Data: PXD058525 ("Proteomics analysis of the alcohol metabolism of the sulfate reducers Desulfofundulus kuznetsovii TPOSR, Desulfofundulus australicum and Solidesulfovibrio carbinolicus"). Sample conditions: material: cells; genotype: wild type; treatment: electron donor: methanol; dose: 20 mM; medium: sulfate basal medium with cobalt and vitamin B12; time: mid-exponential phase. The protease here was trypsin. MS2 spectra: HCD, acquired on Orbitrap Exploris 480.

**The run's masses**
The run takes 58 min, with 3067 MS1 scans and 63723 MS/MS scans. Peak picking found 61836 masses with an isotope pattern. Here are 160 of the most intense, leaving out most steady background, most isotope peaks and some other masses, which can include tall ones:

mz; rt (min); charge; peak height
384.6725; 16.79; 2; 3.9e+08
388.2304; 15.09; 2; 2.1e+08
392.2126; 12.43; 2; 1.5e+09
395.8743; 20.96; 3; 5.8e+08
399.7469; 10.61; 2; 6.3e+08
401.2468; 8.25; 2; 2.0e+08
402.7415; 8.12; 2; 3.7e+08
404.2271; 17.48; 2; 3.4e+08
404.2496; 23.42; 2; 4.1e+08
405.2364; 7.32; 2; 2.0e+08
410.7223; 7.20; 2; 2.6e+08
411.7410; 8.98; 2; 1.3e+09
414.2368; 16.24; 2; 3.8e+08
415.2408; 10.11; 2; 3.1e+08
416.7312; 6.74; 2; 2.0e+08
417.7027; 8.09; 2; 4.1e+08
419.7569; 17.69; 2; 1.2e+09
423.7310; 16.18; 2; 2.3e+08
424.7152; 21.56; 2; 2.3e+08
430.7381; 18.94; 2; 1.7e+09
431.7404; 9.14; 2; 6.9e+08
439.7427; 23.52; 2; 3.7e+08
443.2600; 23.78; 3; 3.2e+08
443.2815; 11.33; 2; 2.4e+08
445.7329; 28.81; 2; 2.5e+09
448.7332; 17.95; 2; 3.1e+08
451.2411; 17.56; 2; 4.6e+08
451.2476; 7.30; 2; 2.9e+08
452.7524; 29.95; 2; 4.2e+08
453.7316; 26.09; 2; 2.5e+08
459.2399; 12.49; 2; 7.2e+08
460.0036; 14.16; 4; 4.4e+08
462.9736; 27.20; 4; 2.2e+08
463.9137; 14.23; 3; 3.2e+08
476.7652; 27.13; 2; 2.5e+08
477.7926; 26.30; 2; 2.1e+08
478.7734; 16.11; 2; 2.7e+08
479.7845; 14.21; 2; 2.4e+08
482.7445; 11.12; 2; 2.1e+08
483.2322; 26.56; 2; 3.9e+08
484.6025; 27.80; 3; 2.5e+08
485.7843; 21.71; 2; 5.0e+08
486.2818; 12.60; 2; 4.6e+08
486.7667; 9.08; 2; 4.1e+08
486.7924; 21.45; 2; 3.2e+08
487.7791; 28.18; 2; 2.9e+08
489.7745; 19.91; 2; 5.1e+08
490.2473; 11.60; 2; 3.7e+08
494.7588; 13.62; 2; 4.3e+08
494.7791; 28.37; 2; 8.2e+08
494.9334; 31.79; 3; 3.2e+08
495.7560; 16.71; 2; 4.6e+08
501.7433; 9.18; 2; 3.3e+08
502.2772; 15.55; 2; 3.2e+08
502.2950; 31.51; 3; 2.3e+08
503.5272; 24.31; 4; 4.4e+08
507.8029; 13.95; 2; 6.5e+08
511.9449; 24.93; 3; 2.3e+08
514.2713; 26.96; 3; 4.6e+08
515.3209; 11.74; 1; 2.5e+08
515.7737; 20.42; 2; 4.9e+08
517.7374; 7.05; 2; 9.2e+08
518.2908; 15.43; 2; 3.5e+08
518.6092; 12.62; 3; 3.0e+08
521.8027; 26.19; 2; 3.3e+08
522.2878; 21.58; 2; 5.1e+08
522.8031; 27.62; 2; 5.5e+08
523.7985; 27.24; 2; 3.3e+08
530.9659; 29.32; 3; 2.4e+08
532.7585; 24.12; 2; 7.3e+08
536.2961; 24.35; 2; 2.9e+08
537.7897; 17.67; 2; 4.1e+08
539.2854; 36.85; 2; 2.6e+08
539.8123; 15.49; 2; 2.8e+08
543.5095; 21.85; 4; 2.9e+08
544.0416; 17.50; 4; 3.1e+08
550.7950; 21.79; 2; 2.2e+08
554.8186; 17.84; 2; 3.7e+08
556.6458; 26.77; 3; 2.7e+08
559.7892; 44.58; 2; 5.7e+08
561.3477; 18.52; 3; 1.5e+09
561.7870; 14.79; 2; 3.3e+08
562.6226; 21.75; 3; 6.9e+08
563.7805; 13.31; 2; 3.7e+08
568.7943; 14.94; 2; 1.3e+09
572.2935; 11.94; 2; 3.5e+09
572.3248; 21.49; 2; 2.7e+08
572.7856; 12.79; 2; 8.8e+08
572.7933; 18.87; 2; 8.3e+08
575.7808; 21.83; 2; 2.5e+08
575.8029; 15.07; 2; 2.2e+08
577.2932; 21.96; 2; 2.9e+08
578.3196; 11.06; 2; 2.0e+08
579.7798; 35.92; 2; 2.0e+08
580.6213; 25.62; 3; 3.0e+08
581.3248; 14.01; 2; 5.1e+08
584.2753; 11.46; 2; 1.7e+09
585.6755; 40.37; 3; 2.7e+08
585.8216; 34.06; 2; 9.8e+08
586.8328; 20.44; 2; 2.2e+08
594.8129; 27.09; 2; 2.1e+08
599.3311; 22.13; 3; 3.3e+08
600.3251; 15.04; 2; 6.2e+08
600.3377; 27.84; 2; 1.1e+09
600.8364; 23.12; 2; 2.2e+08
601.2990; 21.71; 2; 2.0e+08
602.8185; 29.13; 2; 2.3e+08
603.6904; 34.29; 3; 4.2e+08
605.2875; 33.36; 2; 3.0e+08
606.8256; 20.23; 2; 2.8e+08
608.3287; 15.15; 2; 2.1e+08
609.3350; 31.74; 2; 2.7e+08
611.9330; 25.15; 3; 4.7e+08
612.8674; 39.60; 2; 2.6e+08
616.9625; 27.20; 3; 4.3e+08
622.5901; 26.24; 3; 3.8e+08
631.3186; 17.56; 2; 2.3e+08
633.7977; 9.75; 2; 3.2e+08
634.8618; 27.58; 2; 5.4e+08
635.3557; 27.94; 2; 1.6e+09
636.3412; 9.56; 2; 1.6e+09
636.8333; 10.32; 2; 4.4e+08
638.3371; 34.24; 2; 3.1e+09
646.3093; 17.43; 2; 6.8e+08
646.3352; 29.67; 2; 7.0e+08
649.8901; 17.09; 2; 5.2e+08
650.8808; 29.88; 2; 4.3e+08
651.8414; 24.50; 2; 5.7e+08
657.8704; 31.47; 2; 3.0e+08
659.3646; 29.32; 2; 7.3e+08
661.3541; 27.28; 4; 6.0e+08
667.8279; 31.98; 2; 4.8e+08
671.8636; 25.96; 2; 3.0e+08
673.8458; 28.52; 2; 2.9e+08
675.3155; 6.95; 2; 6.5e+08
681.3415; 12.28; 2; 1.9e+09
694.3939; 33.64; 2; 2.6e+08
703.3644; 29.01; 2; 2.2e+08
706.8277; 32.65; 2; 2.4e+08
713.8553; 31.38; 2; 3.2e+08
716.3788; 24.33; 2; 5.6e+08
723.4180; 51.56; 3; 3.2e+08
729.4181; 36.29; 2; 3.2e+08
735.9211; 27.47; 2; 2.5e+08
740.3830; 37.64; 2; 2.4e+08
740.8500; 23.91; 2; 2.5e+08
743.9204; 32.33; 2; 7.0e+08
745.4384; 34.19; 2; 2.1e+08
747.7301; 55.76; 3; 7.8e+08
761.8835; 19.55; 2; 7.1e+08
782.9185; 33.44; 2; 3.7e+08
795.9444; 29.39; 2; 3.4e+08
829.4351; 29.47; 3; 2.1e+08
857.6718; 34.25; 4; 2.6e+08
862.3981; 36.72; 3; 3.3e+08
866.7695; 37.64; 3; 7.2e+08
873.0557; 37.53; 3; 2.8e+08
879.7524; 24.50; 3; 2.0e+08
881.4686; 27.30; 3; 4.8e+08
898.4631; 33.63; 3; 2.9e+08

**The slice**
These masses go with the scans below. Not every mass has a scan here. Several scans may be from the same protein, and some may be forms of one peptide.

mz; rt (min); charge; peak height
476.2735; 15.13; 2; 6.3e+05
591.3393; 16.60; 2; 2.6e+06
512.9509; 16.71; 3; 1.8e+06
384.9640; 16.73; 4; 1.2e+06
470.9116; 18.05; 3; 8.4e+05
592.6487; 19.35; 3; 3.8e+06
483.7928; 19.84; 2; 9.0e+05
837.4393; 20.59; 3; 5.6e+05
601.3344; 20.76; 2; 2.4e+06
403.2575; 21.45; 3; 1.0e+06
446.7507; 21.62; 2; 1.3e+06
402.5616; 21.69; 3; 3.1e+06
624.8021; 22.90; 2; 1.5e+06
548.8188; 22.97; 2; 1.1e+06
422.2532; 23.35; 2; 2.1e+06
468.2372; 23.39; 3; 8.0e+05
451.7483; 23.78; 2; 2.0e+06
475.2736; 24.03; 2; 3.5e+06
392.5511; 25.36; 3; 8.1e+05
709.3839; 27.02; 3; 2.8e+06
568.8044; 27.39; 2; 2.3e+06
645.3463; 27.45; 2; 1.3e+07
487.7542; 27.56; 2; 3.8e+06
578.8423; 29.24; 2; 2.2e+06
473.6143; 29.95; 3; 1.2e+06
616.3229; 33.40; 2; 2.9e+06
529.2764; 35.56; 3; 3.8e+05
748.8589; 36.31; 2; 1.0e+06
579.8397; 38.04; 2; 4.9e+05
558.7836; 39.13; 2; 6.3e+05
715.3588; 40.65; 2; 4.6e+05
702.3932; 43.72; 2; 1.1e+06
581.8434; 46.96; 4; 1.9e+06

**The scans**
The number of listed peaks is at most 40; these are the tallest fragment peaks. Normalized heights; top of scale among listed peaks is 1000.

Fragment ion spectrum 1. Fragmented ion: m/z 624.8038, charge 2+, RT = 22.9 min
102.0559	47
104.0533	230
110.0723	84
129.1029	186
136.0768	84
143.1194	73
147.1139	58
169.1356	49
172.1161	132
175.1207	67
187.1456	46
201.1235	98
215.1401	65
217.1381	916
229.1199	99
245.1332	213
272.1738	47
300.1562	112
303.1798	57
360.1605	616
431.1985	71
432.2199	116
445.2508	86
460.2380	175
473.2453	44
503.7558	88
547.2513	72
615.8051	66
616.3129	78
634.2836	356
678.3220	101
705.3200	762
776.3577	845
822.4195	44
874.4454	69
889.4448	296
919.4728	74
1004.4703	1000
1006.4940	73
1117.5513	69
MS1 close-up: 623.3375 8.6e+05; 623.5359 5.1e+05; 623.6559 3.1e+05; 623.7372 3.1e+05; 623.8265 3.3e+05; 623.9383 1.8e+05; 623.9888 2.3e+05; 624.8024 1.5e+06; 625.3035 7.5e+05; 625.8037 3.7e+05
Ion assignments:
  175.1207 y1 +R
  303.1798 y3 +AG
  432.2199 y4 +E
  547.2513 y5 +D
  634.2836 y6 +S
  705.3200 y7 +A
  776.3577 y8 +A
  889.4448 y9 +L
  1004.4703 y10 +D
  1117.5513 y11 +I
  245.1332 b2 +MI
  360.1605 b3 +D
  473.2453 b4 +L
  217.1381 a2
  445.2508 a4
  201.1235 internal ID-CO
  229.1199 internal ID
  300.1562 internal DLA
  102.0559 imm(E)
  104.0533 imm(M)
Potential peptides:
* MIDLAASDEAGR	0.99

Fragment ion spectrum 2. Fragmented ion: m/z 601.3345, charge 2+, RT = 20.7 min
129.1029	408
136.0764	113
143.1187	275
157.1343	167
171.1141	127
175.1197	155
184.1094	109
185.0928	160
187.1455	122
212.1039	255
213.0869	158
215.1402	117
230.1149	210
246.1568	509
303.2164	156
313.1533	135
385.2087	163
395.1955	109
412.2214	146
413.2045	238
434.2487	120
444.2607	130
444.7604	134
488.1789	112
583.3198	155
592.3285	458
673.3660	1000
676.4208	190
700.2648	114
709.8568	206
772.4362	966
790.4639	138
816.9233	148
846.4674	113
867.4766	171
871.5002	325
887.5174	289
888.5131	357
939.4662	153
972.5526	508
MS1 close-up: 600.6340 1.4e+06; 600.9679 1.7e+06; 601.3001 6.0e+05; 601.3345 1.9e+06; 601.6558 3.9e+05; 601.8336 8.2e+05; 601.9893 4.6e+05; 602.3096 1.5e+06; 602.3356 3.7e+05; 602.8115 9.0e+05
Ion assignments:
  175.1197 y1 +R
  246.1568 y2 +A
  673.3660 y7
  772.4362 y8 +V
  871.5002 y9 +V
  972.5526 y10 +T
  230.1149 b2 +QT
  212.1039 b2-H2O
  213.0869 b2-NH3
  313.1533 b3-H2O
  412.2214 b4-H2O
  413.2045 b4-NH3
  592.3285 parent-H2O++
  143.1187 internal VA-CO
  171.1141 internal VA
Potential peptides:
* QTTVVAGALDAR	0.99

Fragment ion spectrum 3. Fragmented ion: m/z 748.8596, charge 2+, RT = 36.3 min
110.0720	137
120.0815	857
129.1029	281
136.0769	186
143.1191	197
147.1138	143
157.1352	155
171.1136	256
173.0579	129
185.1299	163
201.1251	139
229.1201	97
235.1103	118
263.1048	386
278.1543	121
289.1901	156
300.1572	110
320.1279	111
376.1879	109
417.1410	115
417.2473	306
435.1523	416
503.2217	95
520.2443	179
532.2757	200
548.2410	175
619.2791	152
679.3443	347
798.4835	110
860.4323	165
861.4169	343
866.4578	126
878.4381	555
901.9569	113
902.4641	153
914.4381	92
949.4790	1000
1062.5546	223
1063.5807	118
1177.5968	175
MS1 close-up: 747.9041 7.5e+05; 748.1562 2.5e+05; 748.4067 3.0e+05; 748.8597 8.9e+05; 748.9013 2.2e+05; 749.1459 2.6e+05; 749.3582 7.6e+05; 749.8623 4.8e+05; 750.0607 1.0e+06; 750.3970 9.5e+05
Ion assignments:
  147.1138 y1 +K
  289.1901 y3 +AA
  417.2473 y5 +GA
  532.2757 y6 +D
  679.3443 y7 +F
  878.4381 y9 +QA
  949.4790 y10 +A
  1062.5546 y11 +L
  1177.5968 y12 +D
  173.0579 b2 +GD
  320.1279 b3 +F
  435.1523 b4 +D
  548.2410 b5 +L
  619.2791 b6 +A
  129.1029 y1-H2O
  201.1251 y2-NH3
  860.4323 y9-H2O
  861.4169 y9-NH3
  417.1410 b4-H2O
  520.2443 a5
  157.1352 internal LA-CO
  185.1299 internal LA
  229.1201 internal DL
  235.1103 internal DF-CO
  263.1048 internal DF
  300.1572 internal DLA
  376.1879 internal FDL
  120.0815 imm(F)
Potential peptides:
* GDFDLAQAFDGAAAK	0.99

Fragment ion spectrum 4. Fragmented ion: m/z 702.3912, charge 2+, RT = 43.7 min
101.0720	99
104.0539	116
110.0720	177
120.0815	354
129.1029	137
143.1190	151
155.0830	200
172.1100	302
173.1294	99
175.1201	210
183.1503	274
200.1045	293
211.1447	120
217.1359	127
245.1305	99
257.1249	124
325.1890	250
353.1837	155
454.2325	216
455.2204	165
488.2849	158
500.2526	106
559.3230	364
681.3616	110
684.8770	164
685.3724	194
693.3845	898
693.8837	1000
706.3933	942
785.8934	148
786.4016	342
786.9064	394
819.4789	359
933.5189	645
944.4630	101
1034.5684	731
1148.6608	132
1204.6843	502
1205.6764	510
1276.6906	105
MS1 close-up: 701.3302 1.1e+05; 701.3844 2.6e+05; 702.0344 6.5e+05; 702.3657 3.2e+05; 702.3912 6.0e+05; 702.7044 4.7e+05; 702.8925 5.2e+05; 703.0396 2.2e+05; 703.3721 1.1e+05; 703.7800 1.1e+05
Ion assignments:
  175.1201 y1 +R
  488.2849 y4 +ELA
  559.3230 y5 +A
  706.3933 y6 +F
  819.4789 y7 +I
  933.5189 y8 +N
  1034.5684 y9 +T
  1204.6843 y11 +GL
  200.1045 b2 +QA
  257.1249 b3 +G
  353.1837 b4-NH3
  454.2325 b5-NH3
  681.3616 b7-NH3
  101.0720 a1
  172.1100 a2
  693.3845 parent-H2O++
  693.8837 parent-NH3++
  120.0815 imm(F)
Potential peptides:
* QAGLTNIFAELAR	0.99

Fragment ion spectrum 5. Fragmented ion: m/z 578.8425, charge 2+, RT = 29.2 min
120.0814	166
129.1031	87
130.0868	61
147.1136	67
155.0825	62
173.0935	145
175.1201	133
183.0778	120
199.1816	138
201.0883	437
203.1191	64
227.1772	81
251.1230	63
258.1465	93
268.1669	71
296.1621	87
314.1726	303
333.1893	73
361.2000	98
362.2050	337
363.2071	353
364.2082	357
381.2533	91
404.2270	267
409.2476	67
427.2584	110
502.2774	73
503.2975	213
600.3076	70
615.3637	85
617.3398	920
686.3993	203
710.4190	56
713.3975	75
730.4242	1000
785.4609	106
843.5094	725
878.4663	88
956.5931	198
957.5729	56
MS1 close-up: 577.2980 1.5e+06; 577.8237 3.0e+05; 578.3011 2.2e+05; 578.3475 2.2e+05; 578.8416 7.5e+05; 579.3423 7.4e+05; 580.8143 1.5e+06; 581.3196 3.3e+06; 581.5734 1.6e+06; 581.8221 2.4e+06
Ion assignments:
  175.1201 y1 +R
  333.1893 y3 +TG
  404.2270 y4 +A
  503.2975 y5 +V
  617.3398 y6 +N
  730.4242 y7 +L
  843.5094 y8 +L
  956.5931 y9 +I
  201.0883 b2 +EA
  314.1726 b3 +I
  427.2584 b4 +L
  600.3076 y6-NH3
  713.3975 y7-NH3
  183.0778 b2-H2O
  296.1621 b3-H2O
  409.2476 b4-H2O
  173.0935 a2
  199.1816 internal IL-CO
  227.1772 internal IL
Potential peptides:
* EAILLNVATGR	0.99

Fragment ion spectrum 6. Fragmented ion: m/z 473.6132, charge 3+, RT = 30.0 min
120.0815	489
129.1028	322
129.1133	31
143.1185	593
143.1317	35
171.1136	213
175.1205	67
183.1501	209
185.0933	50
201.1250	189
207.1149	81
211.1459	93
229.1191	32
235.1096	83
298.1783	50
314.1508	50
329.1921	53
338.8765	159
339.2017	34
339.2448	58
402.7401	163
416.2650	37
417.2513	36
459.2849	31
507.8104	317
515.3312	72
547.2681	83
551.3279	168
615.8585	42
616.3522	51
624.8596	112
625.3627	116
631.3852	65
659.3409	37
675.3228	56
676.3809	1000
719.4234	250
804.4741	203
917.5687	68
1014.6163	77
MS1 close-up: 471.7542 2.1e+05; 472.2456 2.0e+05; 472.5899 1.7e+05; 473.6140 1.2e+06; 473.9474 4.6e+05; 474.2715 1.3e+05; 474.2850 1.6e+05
Ion assignments:
  175.1205 y1 +R
  676.3809 y6
  804.4741 y7 +K
  402.7401 y7++
  917.5687 y8 +I
  459.2849 y8++
  1014.6163 y9 +P
  507.8104 y9++
  551.3279 y10++ +S
  624.8596 y11++ +F
  171.1136 b2 +AV
  615.8585 y11-H2O++
  616.3522 y11-NH3++
  143.1185 a2
  183.1501 internal PI-CO
  185.0933 internal SP
  201.1250 internal SL
  207.1149 internal FS-CO
  211.1459 internal PI
  235.1096 internal FS
  298.1783 internal SPI
  120.0815 imm(F)
  129.1133 imm(R)
  625.3627 y11++ isotope
Potential peptides:
* AVFSPIKPGFSLR	0.99

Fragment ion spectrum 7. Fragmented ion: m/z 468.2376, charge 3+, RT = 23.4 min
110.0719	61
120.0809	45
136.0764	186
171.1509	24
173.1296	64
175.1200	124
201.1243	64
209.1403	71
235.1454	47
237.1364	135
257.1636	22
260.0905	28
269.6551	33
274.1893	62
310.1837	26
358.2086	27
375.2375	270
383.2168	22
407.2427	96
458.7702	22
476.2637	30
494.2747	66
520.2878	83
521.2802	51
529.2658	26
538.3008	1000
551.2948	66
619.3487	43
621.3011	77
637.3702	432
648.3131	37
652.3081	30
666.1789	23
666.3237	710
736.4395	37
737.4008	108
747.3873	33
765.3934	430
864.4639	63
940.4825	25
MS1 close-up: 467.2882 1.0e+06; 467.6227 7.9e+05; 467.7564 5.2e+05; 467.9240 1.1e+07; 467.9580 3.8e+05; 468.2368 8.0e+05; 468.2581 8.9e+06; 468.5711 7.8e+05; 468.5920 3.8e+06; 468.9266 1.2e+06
Ion assignments:
  175.1200 y1 +R
  383.2168 y3 +AH
  619.3487 y5 +VH
  940.4825 y8 +SSF
  652.3081 y11++ +TDF
  201.1243 b2 +VT
  173.1296 a2
  110.0719 imm(H)
  120.0809 imm(F)
Potential peptides:
* VTDFSSFVHAHR	0.90
Likely interfering peptide: HVGLSGDVVYTVR [z=3] - b2 237.1364, y2 274.1893, y3 375.2375, b4 407.2427, b5 494.2747, y4 538.3008, b6 551.2948, y5 637.3702, b7 666.3237, y6 736.4395, b8 765.3934, b9 864.4639

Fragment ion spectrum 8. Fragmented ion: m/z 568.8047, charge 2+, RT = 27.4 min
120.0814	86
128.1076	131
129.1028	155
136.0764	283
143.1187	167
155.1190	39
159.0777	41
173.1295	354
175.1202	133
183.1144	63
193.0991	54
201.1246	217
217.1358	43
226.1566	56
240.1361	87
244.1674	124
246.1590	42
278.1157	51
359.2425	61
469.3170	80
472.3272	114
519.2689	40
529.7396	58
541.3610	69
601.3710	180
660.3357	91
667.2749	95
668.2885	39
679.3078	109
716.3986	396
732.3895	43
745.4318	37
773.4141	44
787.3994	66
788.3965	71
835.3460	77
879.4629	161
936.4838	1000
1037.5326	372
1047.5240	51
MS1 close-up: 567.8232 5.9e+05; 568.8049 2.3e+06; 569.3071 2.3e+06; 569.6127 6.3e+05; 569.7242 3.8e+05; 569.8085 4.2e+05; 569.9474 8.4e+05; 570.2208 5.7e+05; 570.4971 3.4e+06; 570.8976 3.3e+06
Ion assignments:
  175.1202 y1 +R
  246.1590 y2 +A
  359.2425 y3 +L
  472.3272 y4 +L
  601.3710 y5 +E
  716.3986 y6 +D
  879.4629 y7 +Y
  936.4838 y8 +G
  1037.5326 y9 +T
  519.2689 y9++
  201.1246 b2 +VT
  183.1144 b2-H2O
  240.1361 b3-H2O
  173.1295 a2
  159.0777 internal TG
  136.0764 imm(Y)
Potential peptides:
* VTGYDELLAR	0.99

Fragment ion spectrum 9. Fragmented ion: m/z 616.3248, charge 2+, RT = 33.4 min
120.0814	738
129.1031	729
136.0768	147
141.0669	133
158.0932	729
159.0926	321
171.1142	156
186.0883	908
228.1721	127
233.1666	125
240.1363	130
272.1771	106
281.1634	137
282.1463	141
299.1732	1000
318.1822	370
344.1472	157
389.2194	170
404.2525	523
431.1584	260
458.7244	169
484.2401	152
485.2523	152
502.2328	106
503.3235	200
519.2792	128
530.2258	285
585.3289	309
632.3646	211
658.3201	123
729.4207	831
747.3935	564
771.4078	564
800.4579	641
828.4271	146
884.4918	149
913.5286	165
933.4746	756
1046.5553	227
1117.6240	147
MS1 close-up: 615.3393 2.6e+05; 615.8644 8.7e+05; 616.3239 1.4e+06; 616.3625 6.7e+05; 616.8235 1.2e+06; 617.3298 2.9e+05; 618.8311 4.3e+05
Ion assignments:
  404.2525 y4
  503.3235 y5 +V
  632.3646 y6 +E
  747.3935 y7 +D
  933.4746 y8 +W
  1046.5553 y9 +L
  186.0883 b2 +NA
  299.1732 b3 +L
  485.2523 b4 +W
  458.7244 y8-NH3++
  281.1634 b3-H2O
  282.1463 b3-NH3
  158.0932 a2
  228.1721 internal VK
  344.1472 internal DEV
  431.1584 internal WDE
  530.2258 internal WDEV
  159.0926 imm(W)
Potential peptides:
* NALWDEVKIGS	0.99
Likely interfering peptide: IGFIAPLTGDVK [z=2] - b2 171.1142, b3 318.1822, y5 519.2792, y7 729.4207, y8 800.4579, y11 1117.6240

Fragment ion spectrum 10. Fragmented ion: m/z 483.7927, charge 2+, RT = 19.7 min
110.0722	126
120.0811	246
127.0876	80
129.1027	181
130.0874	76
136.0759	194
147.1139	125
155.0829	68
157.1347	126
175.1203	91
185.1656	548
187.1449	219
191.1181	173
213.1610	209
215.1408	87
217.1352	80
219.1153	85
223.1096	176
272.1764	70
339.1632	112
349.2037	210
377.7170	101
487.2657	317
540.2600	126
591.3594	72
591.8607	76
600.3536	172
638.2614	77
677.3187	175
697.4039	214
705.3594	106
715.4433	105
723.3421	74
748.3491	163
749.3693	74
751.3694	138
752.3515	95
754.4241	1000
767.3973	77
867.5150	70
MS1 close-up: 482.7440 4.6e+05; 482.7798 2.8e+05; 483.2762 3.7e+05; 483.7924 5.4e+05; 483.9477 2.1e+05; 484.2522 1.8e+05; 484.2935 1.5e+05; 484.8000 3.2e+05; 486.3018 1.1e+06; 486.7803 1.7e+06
Ion assignments:
  175.1203 y1 +R
  272.1764 y2 +P
  487.2657 y4 +SQ
  600.3536 y5 +L
  697.4039 y6 +P
  349.2037 y6++
  754.4241 y7 +G
  377.7170 y7++
  867.5150 y8 +L
  213.1610 b2 +VL
  185.1656 a2
  127.0876 internal GP-CO
  155.0829 internal GP
Potential peptides:
* VLGPLSQPR	0.99

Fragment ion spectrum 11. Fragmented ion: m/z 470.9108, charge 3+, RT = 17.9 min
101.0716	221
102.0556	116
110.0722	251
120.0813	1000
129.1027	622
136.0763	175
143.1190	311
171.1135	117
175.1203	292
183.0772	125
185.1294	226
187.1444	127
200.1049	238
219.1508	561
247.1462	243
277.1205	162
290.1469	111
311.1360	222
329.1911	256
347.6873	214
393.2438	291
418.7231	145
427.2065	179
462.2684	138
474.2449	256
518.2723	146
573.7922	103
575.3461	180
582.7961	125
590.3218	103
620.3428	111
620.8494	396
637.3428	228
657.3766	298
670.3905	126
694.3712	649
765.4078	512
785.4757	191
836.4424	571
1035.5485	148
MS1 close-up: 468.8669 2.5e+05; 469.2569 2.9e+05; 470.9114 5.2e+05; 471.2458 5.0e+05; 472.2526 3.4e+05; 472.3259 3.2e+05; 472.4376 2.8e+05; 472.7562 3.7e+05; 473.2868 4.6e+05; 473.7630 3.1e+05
Ion assignments:
  175.1203 y1 +R
  290.1469 y2 +D
  427.2065 y3 +H
  637.3428 y5 +PL
  694.3712 y6 +G
  347.6873 y6++
  765.4078 y7 +A
  836.4424 y8 +A
  418.7231 y8++
  1035.5485 y10 +AQ
  518.2723 y10++
  582.7961 y11++ +E
  247.1462 b2 +VF
  474.2449 y9-NH3++
  573.7922 y11-H2O++
  219.1508 a2
  200.1049 internal AQ
  277.1205 internal FE
  101.0716 imm(Q)
  102.0556 imm(E)
  110.0722 imm(H)
  120.0813 imm(F)
Potential peptides:
* VFEAQAAGPLHDR	0.99

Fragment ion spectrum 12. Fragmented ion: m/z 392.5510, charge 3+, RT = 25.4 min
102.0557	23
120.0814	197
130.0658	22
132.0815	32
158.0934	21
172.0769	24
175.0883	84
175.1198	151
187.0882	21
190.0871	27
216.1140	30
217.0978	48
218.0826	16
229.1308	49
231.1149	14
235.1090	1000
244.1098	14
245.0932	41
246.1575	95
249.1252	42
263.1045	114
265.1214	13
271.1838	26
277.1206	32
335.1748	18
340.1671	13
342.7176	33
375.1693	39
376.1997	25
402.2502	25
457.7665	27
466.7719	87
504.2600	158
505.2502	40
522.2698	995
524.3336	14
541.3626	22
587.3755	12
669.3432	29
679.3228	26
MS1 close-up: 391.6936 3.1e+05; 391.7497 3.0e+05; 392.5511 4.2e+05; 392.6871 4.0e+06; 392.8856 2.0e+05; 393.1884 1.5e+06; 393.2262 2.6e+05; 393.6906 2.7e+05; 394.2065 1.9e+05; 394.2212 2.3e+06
Ion assignments:
  175.1198 y1 +R
  541.3626 y4 +PLR
  271.1838 y4++
  402.2502 y6++ +YV
  466.7719 y7++ +E
  244.1098 b2 +GW
  158.0934 y1-NH3
  524.3336 y4-NH3
  457.7665 y7-H2O++
  216.1140 a2
  102.0557 imm(E)
Potential peptides:
* GWEYVPLRR	0.80
* another sequence or form	0.20

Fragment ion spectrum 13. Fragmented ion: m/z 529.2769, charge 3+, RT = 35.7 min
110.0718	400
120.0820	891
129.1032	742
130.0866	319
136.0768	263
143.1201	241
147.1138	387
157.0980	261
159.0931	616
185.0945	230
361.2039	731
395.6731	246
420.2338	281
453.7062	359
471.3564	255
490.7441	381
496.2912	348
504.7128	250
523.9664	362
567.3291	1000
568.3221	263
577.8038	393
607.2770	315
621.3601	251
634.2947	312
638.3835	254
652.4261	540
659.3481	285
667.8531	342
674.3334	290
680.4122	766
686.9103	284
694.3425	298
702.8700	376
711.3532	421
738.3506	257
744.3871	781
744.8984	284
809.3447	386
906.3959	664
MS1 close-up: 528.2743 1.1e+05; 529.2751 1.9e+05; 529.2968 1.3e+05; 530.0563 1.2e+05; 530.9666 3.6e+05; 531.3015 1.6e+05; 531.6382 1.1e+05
Ion assignments:
  361.2039 y2 +WR
  607.2770 y4 +MD
  809.3447 y6 +AM
  906.3959 y7 +P
  453.7062 y7++
  496.2912 b4
  567.3291 b5 +A
  680.4122 b6 +L
  159.0931 imm(W)
Potential peptides:
* RLPEALPAMMDWR	0.99

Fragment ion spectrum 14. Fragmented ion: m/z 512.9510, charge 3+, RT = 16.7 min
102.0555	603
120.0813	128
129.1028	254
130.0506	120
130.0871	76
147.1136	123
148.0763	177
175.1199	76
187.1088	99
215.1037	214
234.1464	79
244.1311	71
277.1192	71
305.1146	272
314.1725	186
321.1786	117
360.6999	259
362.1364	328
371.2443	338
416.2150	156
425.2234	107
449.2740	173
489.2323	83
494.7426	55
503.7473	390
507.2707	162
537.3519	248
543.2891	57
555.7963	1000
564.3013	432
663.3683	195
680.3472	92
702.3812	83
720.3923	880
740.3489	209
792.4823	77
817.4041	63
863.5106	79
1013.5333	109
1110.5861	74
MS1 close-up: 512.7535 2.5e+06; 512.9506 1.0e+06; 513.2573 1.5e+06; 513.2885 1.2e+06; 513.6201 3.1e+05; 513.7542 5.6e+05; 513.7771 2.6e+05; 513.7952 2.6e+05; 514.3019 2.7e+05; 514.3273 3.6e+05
Ion assignments:
  175.1199 y1 +R
  371.2443 y3 +PV
  543.2891 y5 +GD
  680.3472 y6 +H
  817.4041 y7 +H
  1013.5333 y9 +PV
  507.2707 y9++
  1110.5861 y10 +P
  555.7963 y10++
  215.1037 b2 +VD
  314.1725 b3 +V
  187.1088 a2
Potential peptides:
* VDVLPPVHHGDPVR	0.99
Likely interfering peptide: VRPALPGTAGS [z=2] - y6 489.2323, b5 537.3519, b8 792.4823, b9 863.5106

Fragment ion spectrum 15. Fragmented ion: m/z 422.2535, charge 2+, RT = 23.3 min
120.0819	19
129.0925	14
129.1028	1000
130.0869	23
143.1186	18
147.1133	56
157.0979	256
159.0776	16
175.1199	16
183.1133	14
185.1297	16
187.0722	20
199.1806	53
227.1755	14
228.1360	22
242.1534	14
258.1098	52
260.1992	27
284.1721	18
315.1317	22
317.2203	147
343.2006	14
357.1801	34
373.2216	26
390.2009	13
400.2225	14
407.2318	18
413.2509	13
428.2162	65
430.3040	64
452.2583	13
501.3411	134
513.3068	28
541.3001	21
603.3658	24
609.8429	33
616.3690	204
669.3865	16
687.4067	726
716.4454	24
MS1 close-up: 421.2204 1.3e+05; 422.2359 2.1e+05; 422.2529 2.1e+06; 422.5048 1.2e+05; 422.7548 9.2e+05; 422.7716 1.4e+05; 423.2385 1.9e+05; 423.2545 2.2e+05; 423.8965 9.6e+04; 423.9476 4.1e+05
Ion assignments:
  147.1133 y1 +K
  260.1992 y2 +L
  317.2203 y3 +G
  430.3040 y4 +I
  501.3411 y5 +A
  616.3690 y6 +D
  687.4067 y7 +A
  157.0979 b2 +GV
  228.1360 b3 +A
  130.0869 y1-NH3
  129.1028 a2
  413.2509 parent-H2O++
  159.0776 internal AD-CO
  185.1297 internal AI
  187.0722 internal AD
  242.1534 internal AIG
  258.1098 internal ADA
  357.1801 internal VADA
Potential peptides:
* GVADAIGLK	0.99

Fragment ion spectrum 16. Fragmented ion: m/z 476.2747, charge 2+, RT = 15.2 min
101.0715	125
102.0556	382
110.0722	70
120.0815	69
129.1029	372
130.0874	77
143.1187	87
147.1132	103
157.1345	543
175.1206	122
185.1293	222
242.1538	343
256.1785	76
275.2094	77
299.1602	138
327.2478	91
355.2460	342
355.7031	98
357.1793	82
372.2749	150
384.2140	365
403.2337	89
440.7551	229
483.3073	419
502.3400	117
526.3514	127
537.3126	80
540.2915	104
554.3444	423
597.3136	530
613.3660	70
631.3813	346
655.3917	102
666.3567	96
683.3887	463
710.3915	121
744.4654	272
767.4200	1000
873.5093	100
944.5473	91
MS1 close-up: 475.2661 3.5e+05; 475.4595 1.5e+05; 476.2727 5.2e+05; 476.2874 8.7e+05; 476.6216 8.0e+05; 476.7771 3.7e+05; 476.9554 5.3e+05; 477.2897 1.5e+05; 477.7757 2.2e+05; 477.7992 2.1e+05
Ion assignments:
  175.1206 y1 +R
  403.2337 y3 +VE
  540.2915 y4 +H
  597.3136 y5 +G
  299.1602 y5++
  710.3915 y6 +L
  355.7031 y6++
  767.4200 y7 +G
  384.2140 y7++
  440.7551 y8++ +L
  185.1293 b2 +AL
  242.1538 b3 +G
  157.1345 a2
  102.0556 imm(E)
  110.0722 imm(H)
Potential peptides:
* ALGLGHVER	0.99
Likely interfering peptide: RVVQAEIENLKK [z=3] - y1 147.1132, b2 256.1785, y2 275.2094, b3 355.2460, b4 483.3073, y4 502.3400, b5 554.3444, y5 631.3813, b6 683.3887, y6 744.4654, y7 873.5093, y8 944.5473

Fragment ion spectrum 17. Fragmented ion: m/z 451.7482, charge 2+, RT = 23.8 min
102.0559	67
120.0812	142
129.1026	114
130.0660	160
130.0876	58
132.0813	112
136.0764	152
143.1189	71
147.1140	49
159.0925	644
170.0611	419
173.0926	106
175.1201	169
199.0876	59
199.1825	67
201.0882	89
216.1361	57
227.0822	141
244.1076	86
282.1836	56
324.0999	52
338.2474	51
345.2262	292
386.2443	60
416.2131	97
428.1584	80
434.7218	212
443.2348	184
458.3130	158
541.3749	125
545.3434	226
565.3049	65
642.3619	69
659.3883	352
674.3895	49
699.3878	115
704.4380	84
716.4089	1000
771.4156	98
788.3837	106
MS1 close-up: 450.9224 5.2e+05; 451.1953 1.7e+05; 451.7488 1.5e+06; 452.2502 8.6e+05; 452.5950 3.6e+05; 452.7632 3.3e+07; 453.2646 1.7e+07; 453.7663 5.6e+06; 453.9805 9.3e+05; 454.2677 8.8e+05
Ion assignments:
  175.1201 y1 +R
  345.2262 y3 +GL
  458.3130 y4 +I
  545.3434 y5 +S
  659.3883 y6 +N
  716.4089 y7 +G
  244.1076 b2 +WG
  642.3619 y6-NH3
  699.3878 y7-NH3
  428.1584 b4-NH3
  443.2348 parent-NH3++
  159.0925 imm(W)
Potential peptides:
* WGNSIGLR	0.85
* WGNSLGIR	0.10

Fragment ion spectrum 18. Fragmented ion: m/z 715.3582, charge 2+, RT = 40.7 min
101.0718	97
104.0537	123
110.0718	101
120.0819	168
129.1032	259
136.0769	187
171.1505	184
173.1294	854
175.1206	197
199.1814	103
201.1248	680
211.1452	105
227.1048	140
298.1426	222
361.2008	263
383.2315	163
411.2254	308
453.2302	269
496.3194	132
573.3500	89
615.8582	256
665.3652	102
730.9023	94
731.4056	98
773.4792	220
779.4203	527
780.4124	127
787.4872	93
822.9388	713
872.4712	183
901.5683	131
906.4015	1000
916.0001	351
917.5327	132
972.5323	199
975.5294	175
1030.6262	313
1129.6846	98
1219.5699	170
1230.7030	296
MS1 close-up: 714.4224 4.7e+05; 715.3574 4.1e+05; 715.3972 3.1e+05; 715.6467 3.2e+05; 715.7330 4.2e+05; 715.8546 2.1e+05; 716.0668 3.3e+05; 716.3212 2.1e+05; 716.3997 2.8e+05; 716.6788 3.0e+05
Relative to scan 13, this peptide measures about 156.11 Da lighter. Recurring here: scan 13's y2 and y7. Shifted by that mass: scan 13's b5 to 411.2254 (b4 here).
Ion assignments:
  175.1206 y1 +R
  361.2008 y2 +W
  906.4015 y7
  1219.5699 y10 +EAL
  211.1452 b2 +LP
  411.2254 b4 +EA
  383.2315 a4
  298.1426 internal PEA
  104.0537 imm(M)
Potential peptides:
* LPEALPAMMDWR	0.90

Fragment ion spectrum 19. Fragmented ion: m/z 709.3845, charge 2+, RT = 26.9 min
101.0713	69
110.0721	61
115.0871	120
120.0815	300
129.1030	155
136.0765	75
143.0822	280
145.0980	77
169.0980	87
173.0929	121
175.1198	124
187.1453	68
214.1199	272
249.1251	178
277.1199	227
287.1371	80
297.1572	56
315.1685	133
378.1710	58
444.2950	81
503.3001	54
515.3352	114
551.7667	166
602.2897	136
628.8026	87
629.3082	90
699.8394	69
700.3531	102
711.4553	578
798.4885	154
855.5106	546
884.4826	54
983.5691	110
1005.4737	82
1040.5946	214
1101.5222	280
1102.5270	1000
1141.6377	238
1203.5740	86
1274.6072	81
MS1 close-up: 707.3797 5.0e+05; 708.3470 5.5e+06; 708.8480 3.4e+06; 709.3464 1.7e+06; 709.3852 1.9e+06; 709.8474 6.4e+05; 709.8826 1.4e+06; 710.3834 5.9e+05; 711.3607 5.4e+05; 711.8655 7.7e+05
Ion assignments:
  175.1198 y1 +R
  444.2950 y4 +GLV
  515.3352 y5 +A
  711.4553 y7 +PV
  798.4885 y8 +S
  855.5106 y9 +G
  983.5691 y10 +Q
  1040.5946 y11 +G
  1141.6377 y12 +T
  277.1199 b2 +FE
  378.1710 b3 +T
  249.1251 a2
  287.1371 internal TGQ
  101.0713 imm(Q)
  120.0815 imm(F)
Potential peptides:
* FETGQGSPVAGLVR	0.90

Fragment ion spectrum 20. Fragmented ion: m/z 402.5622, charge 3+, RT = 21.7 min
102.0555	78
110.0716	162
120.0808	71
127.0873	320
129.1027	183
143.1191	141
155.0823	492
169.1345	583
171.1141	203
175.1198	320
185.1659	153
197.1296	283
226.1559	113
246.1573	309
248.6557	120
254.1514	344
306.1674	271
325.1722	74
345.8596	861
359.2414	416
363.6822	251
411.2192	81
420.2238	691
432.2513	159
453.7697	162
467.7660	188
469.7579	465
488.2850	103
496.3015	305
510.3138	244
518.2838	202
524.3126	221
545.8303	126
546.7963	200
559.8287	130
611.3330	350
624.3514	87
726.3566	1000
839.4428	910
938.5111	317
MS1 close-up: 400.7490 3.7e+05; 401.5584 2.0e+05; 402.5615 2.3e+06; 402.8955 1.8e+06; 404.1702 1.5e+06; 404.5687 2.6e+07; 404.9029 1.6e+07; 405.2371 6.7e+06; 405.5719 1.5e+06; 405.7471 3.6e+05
Ion assignments:
  175.1198 y1 +R
  246.1573 y2 +A
  359.2414 y3 +L
  496.3015 y4 +H
  248.6557 y4++
  611.3330 y5 +D
  306.1674 y5++
  726.3566 y6 +D
  363.6822 y6++
  839.4428 y7 +I
  420.2238 y7++
  938.5111 y8 +V
  469.7579 y8++
  518.2838 y9++ +P
  345.8596 y9+++
  546.7963 y10++ +G
  171.1141 b2 +LG
  411.2192 y7-H2O++
  143.1191 a2
  127.0873 internal GP-CO
  155.0823 internal GP
  169.1345 internal PV-CO
  197.1296 internal PV
  254.1514 internal GPV
  110.0716 imm(H)
Potential peptides:
* LGPVIDDHLAR	0.99

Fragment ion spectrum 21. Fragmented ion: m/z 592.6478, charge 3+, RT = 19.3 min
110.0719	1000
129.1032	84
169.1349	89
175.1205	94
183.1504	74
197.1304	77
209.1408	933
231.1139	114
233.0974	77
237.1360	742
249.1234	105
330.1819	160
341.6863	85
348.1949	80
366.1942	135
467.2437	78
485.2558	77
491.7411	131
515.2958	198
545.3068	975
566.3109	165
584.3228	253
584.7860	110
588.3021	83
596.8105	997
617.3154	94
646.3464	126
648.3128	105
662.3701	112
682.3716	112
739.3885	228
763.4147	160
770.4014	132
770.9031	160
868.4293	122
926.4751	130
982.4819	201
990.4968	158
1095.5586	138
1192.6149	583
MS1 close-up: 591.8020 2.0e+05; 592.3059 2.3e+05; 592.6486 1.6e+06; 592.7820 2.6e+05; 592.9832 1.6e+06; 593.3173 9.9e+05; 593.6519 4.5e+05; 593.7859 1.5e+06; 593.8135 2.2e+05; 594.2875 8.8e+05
Ion assignments:
  175.1205 y1 +R
  545.3068 y5
  682.3716 y6 +H
  341.6863 y6++
  739.3885 y7 +G
  868.4293 y8 +E
  982.4819 y9 +N
  491.7411 y9++
  1095.5586 y10 +L
  1192.6149 y11 +P
  596.8105 y11++
  646.3464 y12++ +V
  770.4014 y14++ +FT
  237.1360 b2 +HV
  485.2558 b4 +FT
  584.3228 b5 +V
  330.1819 y3-NH3
  588.3021 y11-NH3++
  366.1942 b3-H2O
  467.2437 b4-H2O
  566.3109 b5-H2O
  209.1408 a2
  169.1349 internal VP-CO
  197.1304 internal VP
  231.1139 internal FT-H2O
  249.1234 internal FT
  348.1949 internal VFT
  648.3128 internal PLNEGH
  110.0719 imm(H)
  770.9031 y14++ isotope
Potential peptides:
* HVFTVPLNEGHPTTAR	0.99

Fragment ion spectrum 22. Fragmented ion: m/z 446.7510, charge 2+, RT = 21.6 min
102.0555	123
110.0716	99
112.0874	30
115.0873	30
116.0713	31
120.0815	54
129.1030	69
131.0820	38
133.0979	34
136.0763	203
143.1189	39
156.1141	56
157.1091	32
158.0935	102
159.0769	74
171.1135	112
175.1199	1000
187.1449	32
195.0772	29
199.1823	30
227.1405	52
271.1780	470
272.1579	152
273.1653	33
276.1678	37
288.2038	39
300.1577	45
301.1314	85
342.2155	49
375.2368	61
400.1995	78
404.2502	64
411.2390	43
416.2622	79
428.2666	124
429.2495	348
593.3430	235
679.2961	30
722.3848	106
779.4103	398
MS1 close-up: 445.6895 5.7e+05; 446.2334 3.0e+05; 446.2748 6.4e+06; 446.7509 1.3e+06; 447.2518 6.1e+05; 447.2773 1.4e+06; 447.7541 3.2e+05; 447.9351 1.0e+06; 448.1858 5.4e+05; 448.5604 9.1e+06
Ion assignments:
  175.1199 y1 +R
  276.1678 y2 +T
  375.2368 y3 +V
  593.3430 y5 +FA
  722.3848 y6 +E
  779.4103 y7 +G
  171.1135 b2 +LG
  300.1577 b3 +E
  157.1091 y1-H2O
  158.0935 y1-NH3
  428.2666 y4-H2O
  429.2495 y4-NH3
  143.1189 a2
  102.0555 imm(E)
  112.0874 imm(R-NH3)
  120.0815 imm(F)
Potential peptides:
* LGEFAVTR	0.99

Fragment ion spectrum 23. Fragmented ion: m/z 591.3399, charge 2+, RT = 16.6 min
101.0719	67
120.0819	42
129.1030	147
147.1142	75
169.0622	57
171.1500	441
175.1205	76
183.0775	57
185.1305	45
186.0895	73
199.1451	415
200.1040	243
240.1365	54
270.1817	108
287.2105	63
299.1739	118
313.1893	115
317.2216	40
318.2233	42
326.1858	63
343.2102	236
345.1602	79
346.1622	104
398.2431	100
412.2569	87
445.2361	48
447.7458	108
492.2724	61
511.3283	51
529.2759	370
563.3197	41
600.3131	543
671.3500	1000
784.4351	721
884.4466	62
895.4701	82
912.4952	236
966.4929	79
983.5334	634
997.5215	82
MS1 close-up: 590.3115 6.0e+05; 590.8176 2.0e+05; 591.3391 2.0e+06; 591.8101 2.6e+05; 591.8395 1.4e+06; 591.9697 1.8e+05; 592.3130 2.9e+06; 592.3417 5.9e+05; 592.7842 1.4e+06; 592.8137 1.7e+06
Ion assignments:
  175.1205 y1 +R
  343.2102 y3 +PA
  529.2759 y5 +GE
  600.3131 y6 +A
  671.3500 y7 +A
  784.4351 y8 +L
  912.4952 y9 +Q
  983.5334 y10 +A
  492.2724 y10++
  199.1451 b2 +VV
  270.1817 b3 +A
  398.2431 b4 +Q
  511.3283 b5 +L
  326.1858 y3-NH3
  895.4701 y9-NH3
  447.7458 y9-H2O++
  171.1500 a2
  185.1305 internal LA
  200.1040 internal AQ
  299.1739 internal VAQ
  313.1893 internal AQL
  412.2569 internal VAQL
  101.0719 imm(Q)
Potential peptides:
* VVAQLAAGEPAR	0.99

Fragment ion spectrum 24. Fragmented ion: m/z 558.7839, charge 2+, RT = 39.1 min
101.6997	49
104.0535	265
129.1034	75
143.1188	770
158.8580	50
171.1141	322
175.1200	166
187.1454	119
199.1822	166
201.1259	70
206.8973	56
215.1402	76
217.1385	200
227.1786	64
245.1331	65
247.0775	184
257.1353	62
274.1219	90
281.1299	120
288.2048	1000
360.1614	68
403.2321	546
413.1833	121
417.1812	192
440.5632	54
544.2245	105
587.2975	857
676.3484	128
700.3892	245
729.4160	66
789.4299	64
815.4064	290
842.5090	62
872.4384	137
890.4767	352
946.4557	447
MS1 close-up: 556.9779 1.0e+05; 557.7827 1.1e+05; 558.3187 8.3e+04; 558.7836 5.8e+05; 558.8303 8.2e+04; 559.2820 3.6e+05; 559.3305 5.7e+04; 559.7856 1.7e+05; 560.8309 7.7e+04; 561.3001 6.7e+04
Ion assignments: nothing assigned
Potential peptides: unknown

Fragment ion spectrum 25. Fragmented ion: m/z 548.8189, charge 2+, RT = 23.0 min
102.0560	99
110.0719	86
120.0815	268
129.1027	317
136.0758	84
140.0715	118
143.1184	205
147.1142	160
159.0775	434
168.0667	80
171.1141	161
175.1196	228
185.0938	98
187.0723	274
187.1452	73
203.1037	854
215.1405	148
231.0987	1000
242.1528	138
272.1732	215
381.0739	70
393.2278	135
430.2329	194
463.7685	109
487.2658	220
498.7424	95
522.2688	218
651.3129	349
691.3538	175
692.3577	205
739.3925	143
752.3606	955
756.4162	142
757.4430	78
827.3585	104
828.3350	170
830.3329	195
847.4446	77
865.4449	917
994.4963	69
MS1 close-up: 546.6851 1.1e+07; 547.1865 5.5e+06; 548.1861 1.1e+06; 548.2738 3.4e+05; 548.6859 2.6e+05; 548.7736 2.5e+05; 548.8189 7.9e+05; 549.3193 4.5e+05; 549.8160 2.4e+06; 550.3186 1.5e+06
Ion assignments:
  175.1196 y1 +R
  272.1732 y2 +P
  463.7685 y8++
  171.1141 b2 +IG
  143.1184 a2
  102.0560 imm(E)
Potential peptides:
* IGGEIARQPR	0.30
* another sequence or form	0.70
Likely interfering peptide: TELTEEAFR [z=2] - b2 231.0987, y3 393.2278, y4 522.2688, y5 651.3129, y6 752.3606, y7 865.4449

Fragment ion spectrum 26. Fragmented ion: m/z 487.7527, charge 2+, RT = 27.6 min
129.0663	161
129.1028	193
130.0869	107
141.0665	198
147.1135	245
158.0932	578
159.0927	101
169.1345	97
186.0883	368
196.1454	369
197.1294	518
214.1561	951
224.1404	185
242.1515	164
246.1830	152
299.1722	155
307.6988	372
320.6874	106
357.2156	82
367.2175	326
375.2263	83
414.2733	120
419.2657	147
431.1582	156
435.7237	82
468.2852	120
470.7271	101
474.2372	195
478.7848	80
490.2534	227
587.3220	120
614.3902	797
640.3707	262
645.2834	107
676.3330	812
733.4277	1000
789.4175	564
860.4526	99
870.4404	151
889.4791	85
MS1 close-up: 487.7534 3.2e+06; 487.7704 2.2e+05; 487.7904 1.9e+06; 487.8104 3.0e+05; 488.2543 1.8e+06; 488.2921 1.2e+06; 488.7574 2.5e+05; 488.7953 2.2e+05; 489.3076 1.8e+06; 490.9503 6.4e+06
Against scan 9, the neutral mass is about 257.14 Da lighter. Recurring here: that scan's b2 and b3. Moved by the same mass: scan 9's y4 to 147.1135 (y1 here), y5 to 246.1830 (y2 here), y6 to 375.2263 (y3 here), y7 to 490.2534 (y4 here), y8 to 676.3330 (y5 here).
Ion assignments:
  147.1135 y1 +K
  246.1830 y2 +V
  375.2263 y3 +E
  490.2534 y4 +D
  676.3330 y5 +W
  789.4175 y6 +L
  860.4526 y7 +A
  186.0883 b2 +NA
  299.1722 b3 +L
  129.1028 y1-H2O
  130.0869 y1-NH3
  357.2156 y3-H2O
  158.0932 a2
  431.1582 internal WDE
  159.0927 imm(W)
Potential peptides:
* NALWDEVK	0.99

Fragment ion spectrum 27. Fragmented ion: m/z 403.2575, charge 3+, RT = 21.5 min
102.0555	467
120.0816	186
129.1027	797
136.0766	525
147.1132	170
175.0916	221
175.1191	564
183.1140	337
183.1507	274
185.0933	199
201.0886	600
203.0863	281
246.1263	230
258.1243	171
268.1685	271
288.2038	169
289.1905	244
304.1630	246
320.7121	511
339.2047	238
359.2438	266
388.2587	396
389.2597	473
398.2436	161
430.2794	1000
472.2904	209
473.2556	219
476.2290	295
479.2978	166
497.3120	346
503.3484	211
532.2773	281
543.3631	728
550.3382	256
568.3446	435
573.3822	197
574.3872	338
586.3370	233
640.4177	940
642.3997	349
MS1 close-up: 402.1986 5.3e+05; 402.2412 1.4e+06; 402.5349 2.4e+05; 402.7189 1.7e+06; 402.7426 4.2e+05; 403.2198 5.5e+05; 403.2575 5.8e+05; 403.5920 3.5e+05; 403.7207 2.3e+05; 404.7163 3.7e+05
Ion assignments:
  175.1191 y1 +R
  359.2438 y3 +LA
  430.2794 y4 +A
  543.3631 y5 +L
  640.4177 y6 +P
  320.7121 y6++
  398.2436 b4
  497.3120 b5 +V
  568.3446 b6 +A
  479.2978 b5-H2O
  550.3382 b6-H2O
  268.1685 internal PAV
  339.2047 internal PAVA
Potential peptides:
* KTPAVAPLALAR	0.99

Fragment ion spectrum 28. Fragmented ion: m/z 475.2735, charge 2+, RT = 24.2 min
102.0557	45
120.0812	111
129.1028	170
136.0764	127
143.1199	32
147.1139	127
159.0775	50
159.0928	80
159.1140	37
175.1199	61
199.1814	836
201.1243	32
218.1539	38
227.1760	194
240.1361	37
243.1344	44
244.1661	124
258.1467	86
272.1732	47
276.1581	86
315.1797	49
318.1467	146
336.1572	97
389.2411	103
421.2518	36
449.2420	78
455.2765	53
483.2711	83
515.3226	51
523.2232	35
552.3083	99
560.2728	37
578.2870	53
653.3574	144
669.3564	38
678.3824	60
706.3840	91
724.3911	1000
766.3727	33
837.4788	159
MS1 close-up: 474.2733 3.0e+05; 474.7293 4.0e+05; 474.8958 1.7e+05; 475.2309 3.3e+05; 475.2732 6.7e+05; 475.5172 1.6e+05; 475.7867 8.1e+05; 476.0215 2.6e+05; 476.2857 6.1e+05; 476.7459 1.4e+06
Ion assignments:
  147.1139 y1 +K
  244.1661 y2 +P
  515.3226 y5 +ASL
  678.3824 y6 +Y
  159.0775 b2 +TG
  706.3840 b7
  129.1028 y1-H2O
  136.0764 imm(Y)
Potential peptides:
* TGLYASLPK	0.90

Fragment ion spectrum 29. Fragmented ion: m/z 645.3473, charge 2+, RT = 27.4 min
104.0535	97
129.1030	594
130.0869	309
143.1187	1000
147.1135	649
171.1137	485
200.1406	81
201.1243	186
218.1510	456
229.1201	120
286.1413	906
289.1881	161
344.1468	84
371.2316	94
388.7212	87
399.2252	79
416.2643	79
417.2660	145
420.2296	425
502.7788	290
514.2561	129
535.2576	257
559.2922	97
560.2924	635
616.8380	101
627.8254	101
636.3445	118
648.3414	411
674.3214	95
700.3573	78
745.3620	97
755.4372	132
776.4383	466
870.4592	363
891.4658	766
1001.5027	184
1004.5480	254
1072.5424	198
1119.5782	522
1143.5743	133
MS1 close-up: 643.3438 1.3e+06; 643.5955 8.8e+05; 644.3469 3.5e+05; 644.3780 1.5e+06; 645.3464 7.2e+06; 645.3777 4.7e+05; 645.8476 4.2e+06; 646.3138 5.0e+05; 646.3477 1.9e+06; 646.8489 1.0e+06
Ion assignments:
  147.1135 y1 +K
  218.1510 y2 +A
  289.1881 y3 +A
  420.2296 y4 +M
  535.2576 y5 +D
  648.3414 y6 +L
  776.4383 y7 +K
  388.7212 y7++
  891.4658 y8 +D
  1004.5480 y9 +L
  502.7788 y9++
  1119.5782 y10 +D
  560.2924 y10++
  616.8380 y11++ +L
  171.1137 b2 +GL
  286.1413 b3 +D
  399.2252 b4 +L
  514.2561 b5 +D
  755.4372 b7 +KL
  870.4592 b8 +D
  1001.5027 b9 +M
  1072.5424 b10 +A
  1143.5743 b11 +A
  129.1030 y1-H2O
  130.0869 y1-NH3
  200.1406 y2-H2O
  201.1243 y2-NH3
  143.1187 a2
  371.2316 a4
  636.3445 parent-H2O++
  229.1201 internal LD
  344.1468 internal DLD
  104.0535 imm(M)
Potential peptides:
* GLDLDKLDMAAK	0.99

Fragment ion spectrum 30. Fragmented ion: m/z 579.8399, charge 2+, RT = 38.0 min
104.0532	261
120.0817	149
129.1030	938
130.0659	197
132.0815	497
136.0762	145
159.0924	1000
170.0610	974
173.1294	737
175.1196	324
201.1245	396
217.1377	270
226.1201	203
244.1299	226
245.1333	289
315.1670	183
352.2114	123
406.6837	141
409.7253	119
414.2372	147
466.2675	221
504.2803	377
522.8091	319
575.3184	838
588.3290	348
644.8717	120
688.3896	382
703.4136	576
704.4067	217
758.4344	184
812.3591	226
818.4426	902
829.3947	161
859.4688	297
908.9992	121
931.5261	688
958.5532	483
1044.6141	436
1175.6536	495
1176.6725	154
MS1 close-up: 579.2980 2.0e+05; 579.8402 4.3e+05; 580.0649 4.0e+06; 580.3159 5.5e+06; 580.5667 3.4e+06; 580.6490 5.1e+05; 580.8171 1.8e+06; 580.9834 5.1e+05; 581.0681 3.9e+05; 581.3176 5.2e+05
Ion assignments:
  175.1196 y1 +R
  758.4344 y6
  958.5532 y8 +SL
  201.1245 b2 +SI
  173.1294 a2
  315.1670 internal SLN
  159.0924 imm(W)
Potential peptides:
* SISLNAWLVR	0.70
* another sequence or form	0.30
Likely interfering peptide: WADKVGGDISIMLLDKASLER [z=4] - y4 504.2803, y5 575.3184, y6 703.4136, y7 818.4426, y8 931.5261

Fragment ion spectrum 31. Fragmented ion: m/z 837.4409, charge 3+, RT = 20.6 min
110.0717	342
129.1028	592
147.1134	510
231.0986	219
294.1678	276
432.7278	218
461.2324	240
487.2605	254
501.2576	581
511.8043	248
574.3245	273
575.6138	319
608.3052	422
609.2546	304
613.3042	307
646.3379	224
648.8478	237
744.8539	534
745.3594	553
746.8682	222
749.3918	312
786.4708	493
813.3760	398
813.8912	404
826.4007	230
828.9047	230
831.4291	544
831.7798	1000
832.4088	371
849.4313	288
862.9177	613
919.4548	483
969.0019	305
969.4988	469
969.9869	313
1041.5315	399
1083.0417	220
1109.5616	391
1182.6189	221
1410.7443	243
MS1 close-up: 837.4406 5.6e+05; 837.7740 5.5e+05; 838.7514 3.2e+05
Ion assignments:
  147.1134 y1 +K
  461.2324 y4 +NAE
  574.3245 y5 +I
  786.4708 y7 +IV
  511.8043 y9++ +HV
  1410.7443 y13
  294.1678 b2 +HR
  432.7278 b7++
  501.2576 b8++ +H
  608.3052 b10++ +VD
  744.8539 b13++ +TGD
  813.3760 b14++ +H
  862.9177 b15++ +V
  919.4548 b16++ +I
  969.0019 b17++ +V
  129.1028 y1-H2O
  749.3918 b6-H2O
  1109.5616 b20-NH3++
  831.4291 parent-H2O+++
  110.0717 imm(H)
  745.3594 b13++ isotope
  969.4988 b17++ isotope
Potential peptides:
* HRPQFTPHVDTGDHVIVINAEK	0.99

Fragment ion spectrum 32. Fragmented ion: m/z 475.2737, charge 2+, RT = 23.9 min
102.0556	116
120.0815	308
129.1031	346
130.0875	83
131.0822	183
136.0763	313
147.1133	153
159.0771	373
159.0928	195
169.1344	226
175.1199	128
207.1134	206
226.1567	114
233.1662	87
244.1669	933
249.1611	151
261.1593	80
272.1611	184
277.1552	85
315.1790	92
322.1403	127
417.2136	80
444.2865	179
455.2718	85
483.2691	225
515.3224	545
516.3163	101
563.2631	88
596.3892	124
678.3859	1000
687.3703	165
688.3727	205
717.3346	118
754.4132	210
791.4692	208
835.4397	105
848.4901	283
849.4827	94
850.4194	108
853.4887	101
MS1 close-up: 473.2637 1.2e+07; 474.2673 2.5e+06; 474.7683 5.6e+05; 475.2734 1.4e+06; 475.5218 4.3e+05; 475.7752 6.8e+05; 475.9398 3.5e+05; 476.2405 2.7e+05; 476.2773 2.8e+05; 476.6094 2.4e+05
Same precursor as scan 28 and at about the same time. The peaks in common include scan 28's b2, y1, y2, y5 and y6.
Ion assignments:
  147.1133 y1 +K
  244.1669 y2 +P
  444.2865 y4 +SL
  515.3224 y5 +A
  678.3859 y6 +Y
  791.4692 y7 +L
  848.4901 y8 +G
  159.0771 b2 +TG
  272.1611 b3 +L
  129.1031 y1-H2O
  130.0875 y1-NH3
  226.1567 y2-H2O
  249.1611 y5-H2O++
  417.2136 b4-H2O
  688.3727 b7-H2O
  131.0822 a2
  277.1552 internal LY
  322.1403 internal YAS
  136.0763 imm(Y)
Potential peptides:
* TGLYASLPK	0.99

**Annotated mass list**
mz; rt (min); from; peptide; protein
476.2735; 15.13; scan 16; ALGLGHVER; Acylneuraminate cytidylyltransferase (A0A4P6HR43)
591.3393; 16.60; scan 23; VVAQLAAGEPAR; Class I SAM-dependent methyltransferase (A0A4P6HJD0)
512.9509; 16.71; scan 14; VDVLPPVHHGDPVR; Class I SAM-dependent methyltransferase (A0A4P6HJD0)
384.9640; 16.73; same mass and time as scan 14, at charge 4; VDVLPPVHHGDPVR; Class I SAM-dependent methyltransferase (A0A4P6HJD0)
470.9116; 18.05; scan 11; VFEAQAAGPLHDR; Class I SAM-dependent methyltransferase (A0A4P6HJD0)
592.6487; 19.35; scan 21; HVFTVPLNEGHPTTAR; Class I SAM-dependent methyltransferase (A0A4P6HJD0)
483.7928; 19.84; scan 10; VLGPLSQPR; Acylneuraminate cytidylyltransferase (A0A4P6HR43)
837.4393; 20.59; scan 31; HRPQFTPHVDTGDHVIVINAEK; rplM
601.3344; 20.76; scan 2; QTTVVAGALDAR; Acylneuraminate cytidylyltransferase (A0A4P6HR43)
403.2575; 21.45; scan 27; KTPAVAPLALAR; Phosphodiesterase (A0A4P6HKF9)
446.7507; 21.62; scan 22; LGEFAVTR; Acylneuraminate cytidylyltransferase (A0A4P6HR43)
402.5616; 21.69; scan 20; LGPVIDDHLAR; Phosphodiesterase (A0A4P6HKF9)
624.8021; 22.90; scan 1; MIDLAASDEAGR; Type I restriction endonuclease subunit R (A0A4P6HQA2)
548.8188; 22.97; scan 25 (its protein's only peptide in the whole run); IGGEIARQPR (only a guess); PglZ domain-containing protein (A0A1M6ARF7), if the peptide is right (rests on one peptide)
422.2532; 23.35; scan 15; GVADAIGLK; AbrB/MazE/SpoVT family DNA-binding domain-containing protein (A0A4P6HQT3)
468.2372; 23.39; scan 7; VTDFSSFVHAHR; Iron-sulfur cluster-binding protein (A0A1M6B7J8)
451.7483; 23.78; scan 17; WGNSIGLR; AbrB/MazE/SpoVT family DNA-binding domain-containing protein (A0A4P6HQT3)
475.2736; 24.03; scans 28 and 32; TGLYASLPK; Nucleoside triphosphate pyrophosphohydrolase (A0A4P6HQH2)
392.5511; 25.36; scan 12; GWEYVPLRR (uncertain); Acylneuraminate cytidylyltransferase (A0A4P6HR43), if the peptide is right
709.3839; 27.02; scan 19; FETGQGSPVAGLVR; Phosphodiesterase (A0A4P6HKF9)
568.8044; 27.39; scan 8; VTGYDELLAR; rplM
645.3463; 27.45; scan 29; GLDLDKLDMAAK; Nucleoside triphosphate pyrophosphohydrolase (A0A4P6HQH2)
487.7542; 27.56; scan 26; NALWDEVK; Nucleoside triphosphate pyrophosphohydrolase (A0A4P6HQH2)
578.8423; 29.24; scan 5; EAILLNVATGR; Type I restriction endonuclease subunit R (A0A4P6HQA2)
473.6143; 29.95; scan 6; AVFSPIKPGFSLR; Class I SAM-dependent methyltransferase (A0A4P6HJD0)
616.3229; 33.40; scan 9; NALWDEVKIGS; Nucleoside triphosphate pyrophosphohydrolase (A0A4P6HQH2)
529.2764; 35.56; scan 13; RLPEALPAMMDWR; Class I SAM-dependent methyltransferase (A0A4P6HJD0)
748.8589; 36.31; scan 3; GDFDLAQAFDGAAAK; Nucleoside triphosphate pyrophosphohydrolase (A0A4P6HQH2)
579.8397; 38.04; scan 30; SISLNAWLVR (uncertain); Phosphodiesterase (A0A4P6HKF9), if the peptide is right
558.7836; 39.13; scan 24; unlabelled; -
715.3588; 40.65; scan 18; LPEALPAMMDWR; Class I SAM-dependent methyltransferase (A0A4P6HJD0)
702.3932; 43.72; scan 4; QAGLTNIFAELAR; Iron-sulfur cluster-binding protein (A0A1M6B7J8)
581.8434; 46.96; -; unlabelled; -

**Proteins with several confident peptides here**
- Scans 1 and 5: 2 peptides of Type I restriction endonuclease subunit R (C3Y92_19495, A0A4P6HQA2, Solidesulfovibrio carbinolicus). These scans cover residues 64-75 and 116-126 of its 185 residues.
- Scans 2, 10, 16 and 22: 4 peptides of Acylneuraminate cytidylyltransferase (C3Y92_20350, A0A4P6HR43, Solidesulfovibrio carbinolicus). These scans cover residues 31-39, 69-76 and 205-225 of its 359 residues. Scan 12 may belong here too.
- Scans 3, 9, 26, 28, 29 and 32: 5 peptides of Nucleoside triphosphate pyrophosphohydrolase (C3Y92_17625, A0A4P6HQH2, Solidesulfovibrio carbinolicus). These scans cover residues 85-99, 135-143 and 242-264 of its 264 residues.
- Scans 4 and 7: 2 peptides of Iron-sulfur cluster-binding protein (SAMN02745219_00336, A0A1M6B7J8, Desulfofundulus thermosubterraneus). These scans cover residues 518-530 and 580-591 of its 718 residues.
- Scans 6, 11, 13, 14, 18, 21 and 23: 7 peptides of Class I SAM-dependent methyltransferase (C3Y92_01055, A0A4P6HJD0, Solidesulfovibrio carbinolicus). These scans cover residues 26-38, 57-94, 168-183 and 192-205 of its 282 residues.
- Scans 8 and 31: 2 peptides of Large ribosomal subunit protein uL13 (rplM, A0A1M6GB11, Desulfofundulus thermosubterraneus). These scans cover residues 41-62 and 87-96 of its 143 residues.
- Scans 15 and 17: 2 peptides of AbrB/MazE/SpoVT family DNA-binding domain-containing protein (C3Y92_20665, A0A4P6HQT3, Solidesulfovibrio carbinolicus). These scans cover residues 8-15 and 19-27 of its 79 residues.
- Scans 19, 20 and 27: 3 peptides of Phosphodiesterase (C3Y92_10625, A0A4P6HKF9, Solidesulfovibrio carbinolicus). These scans cover residues 193-204, 233-246 and 373-383 of its 608 residues. Scan 30 may belong here too.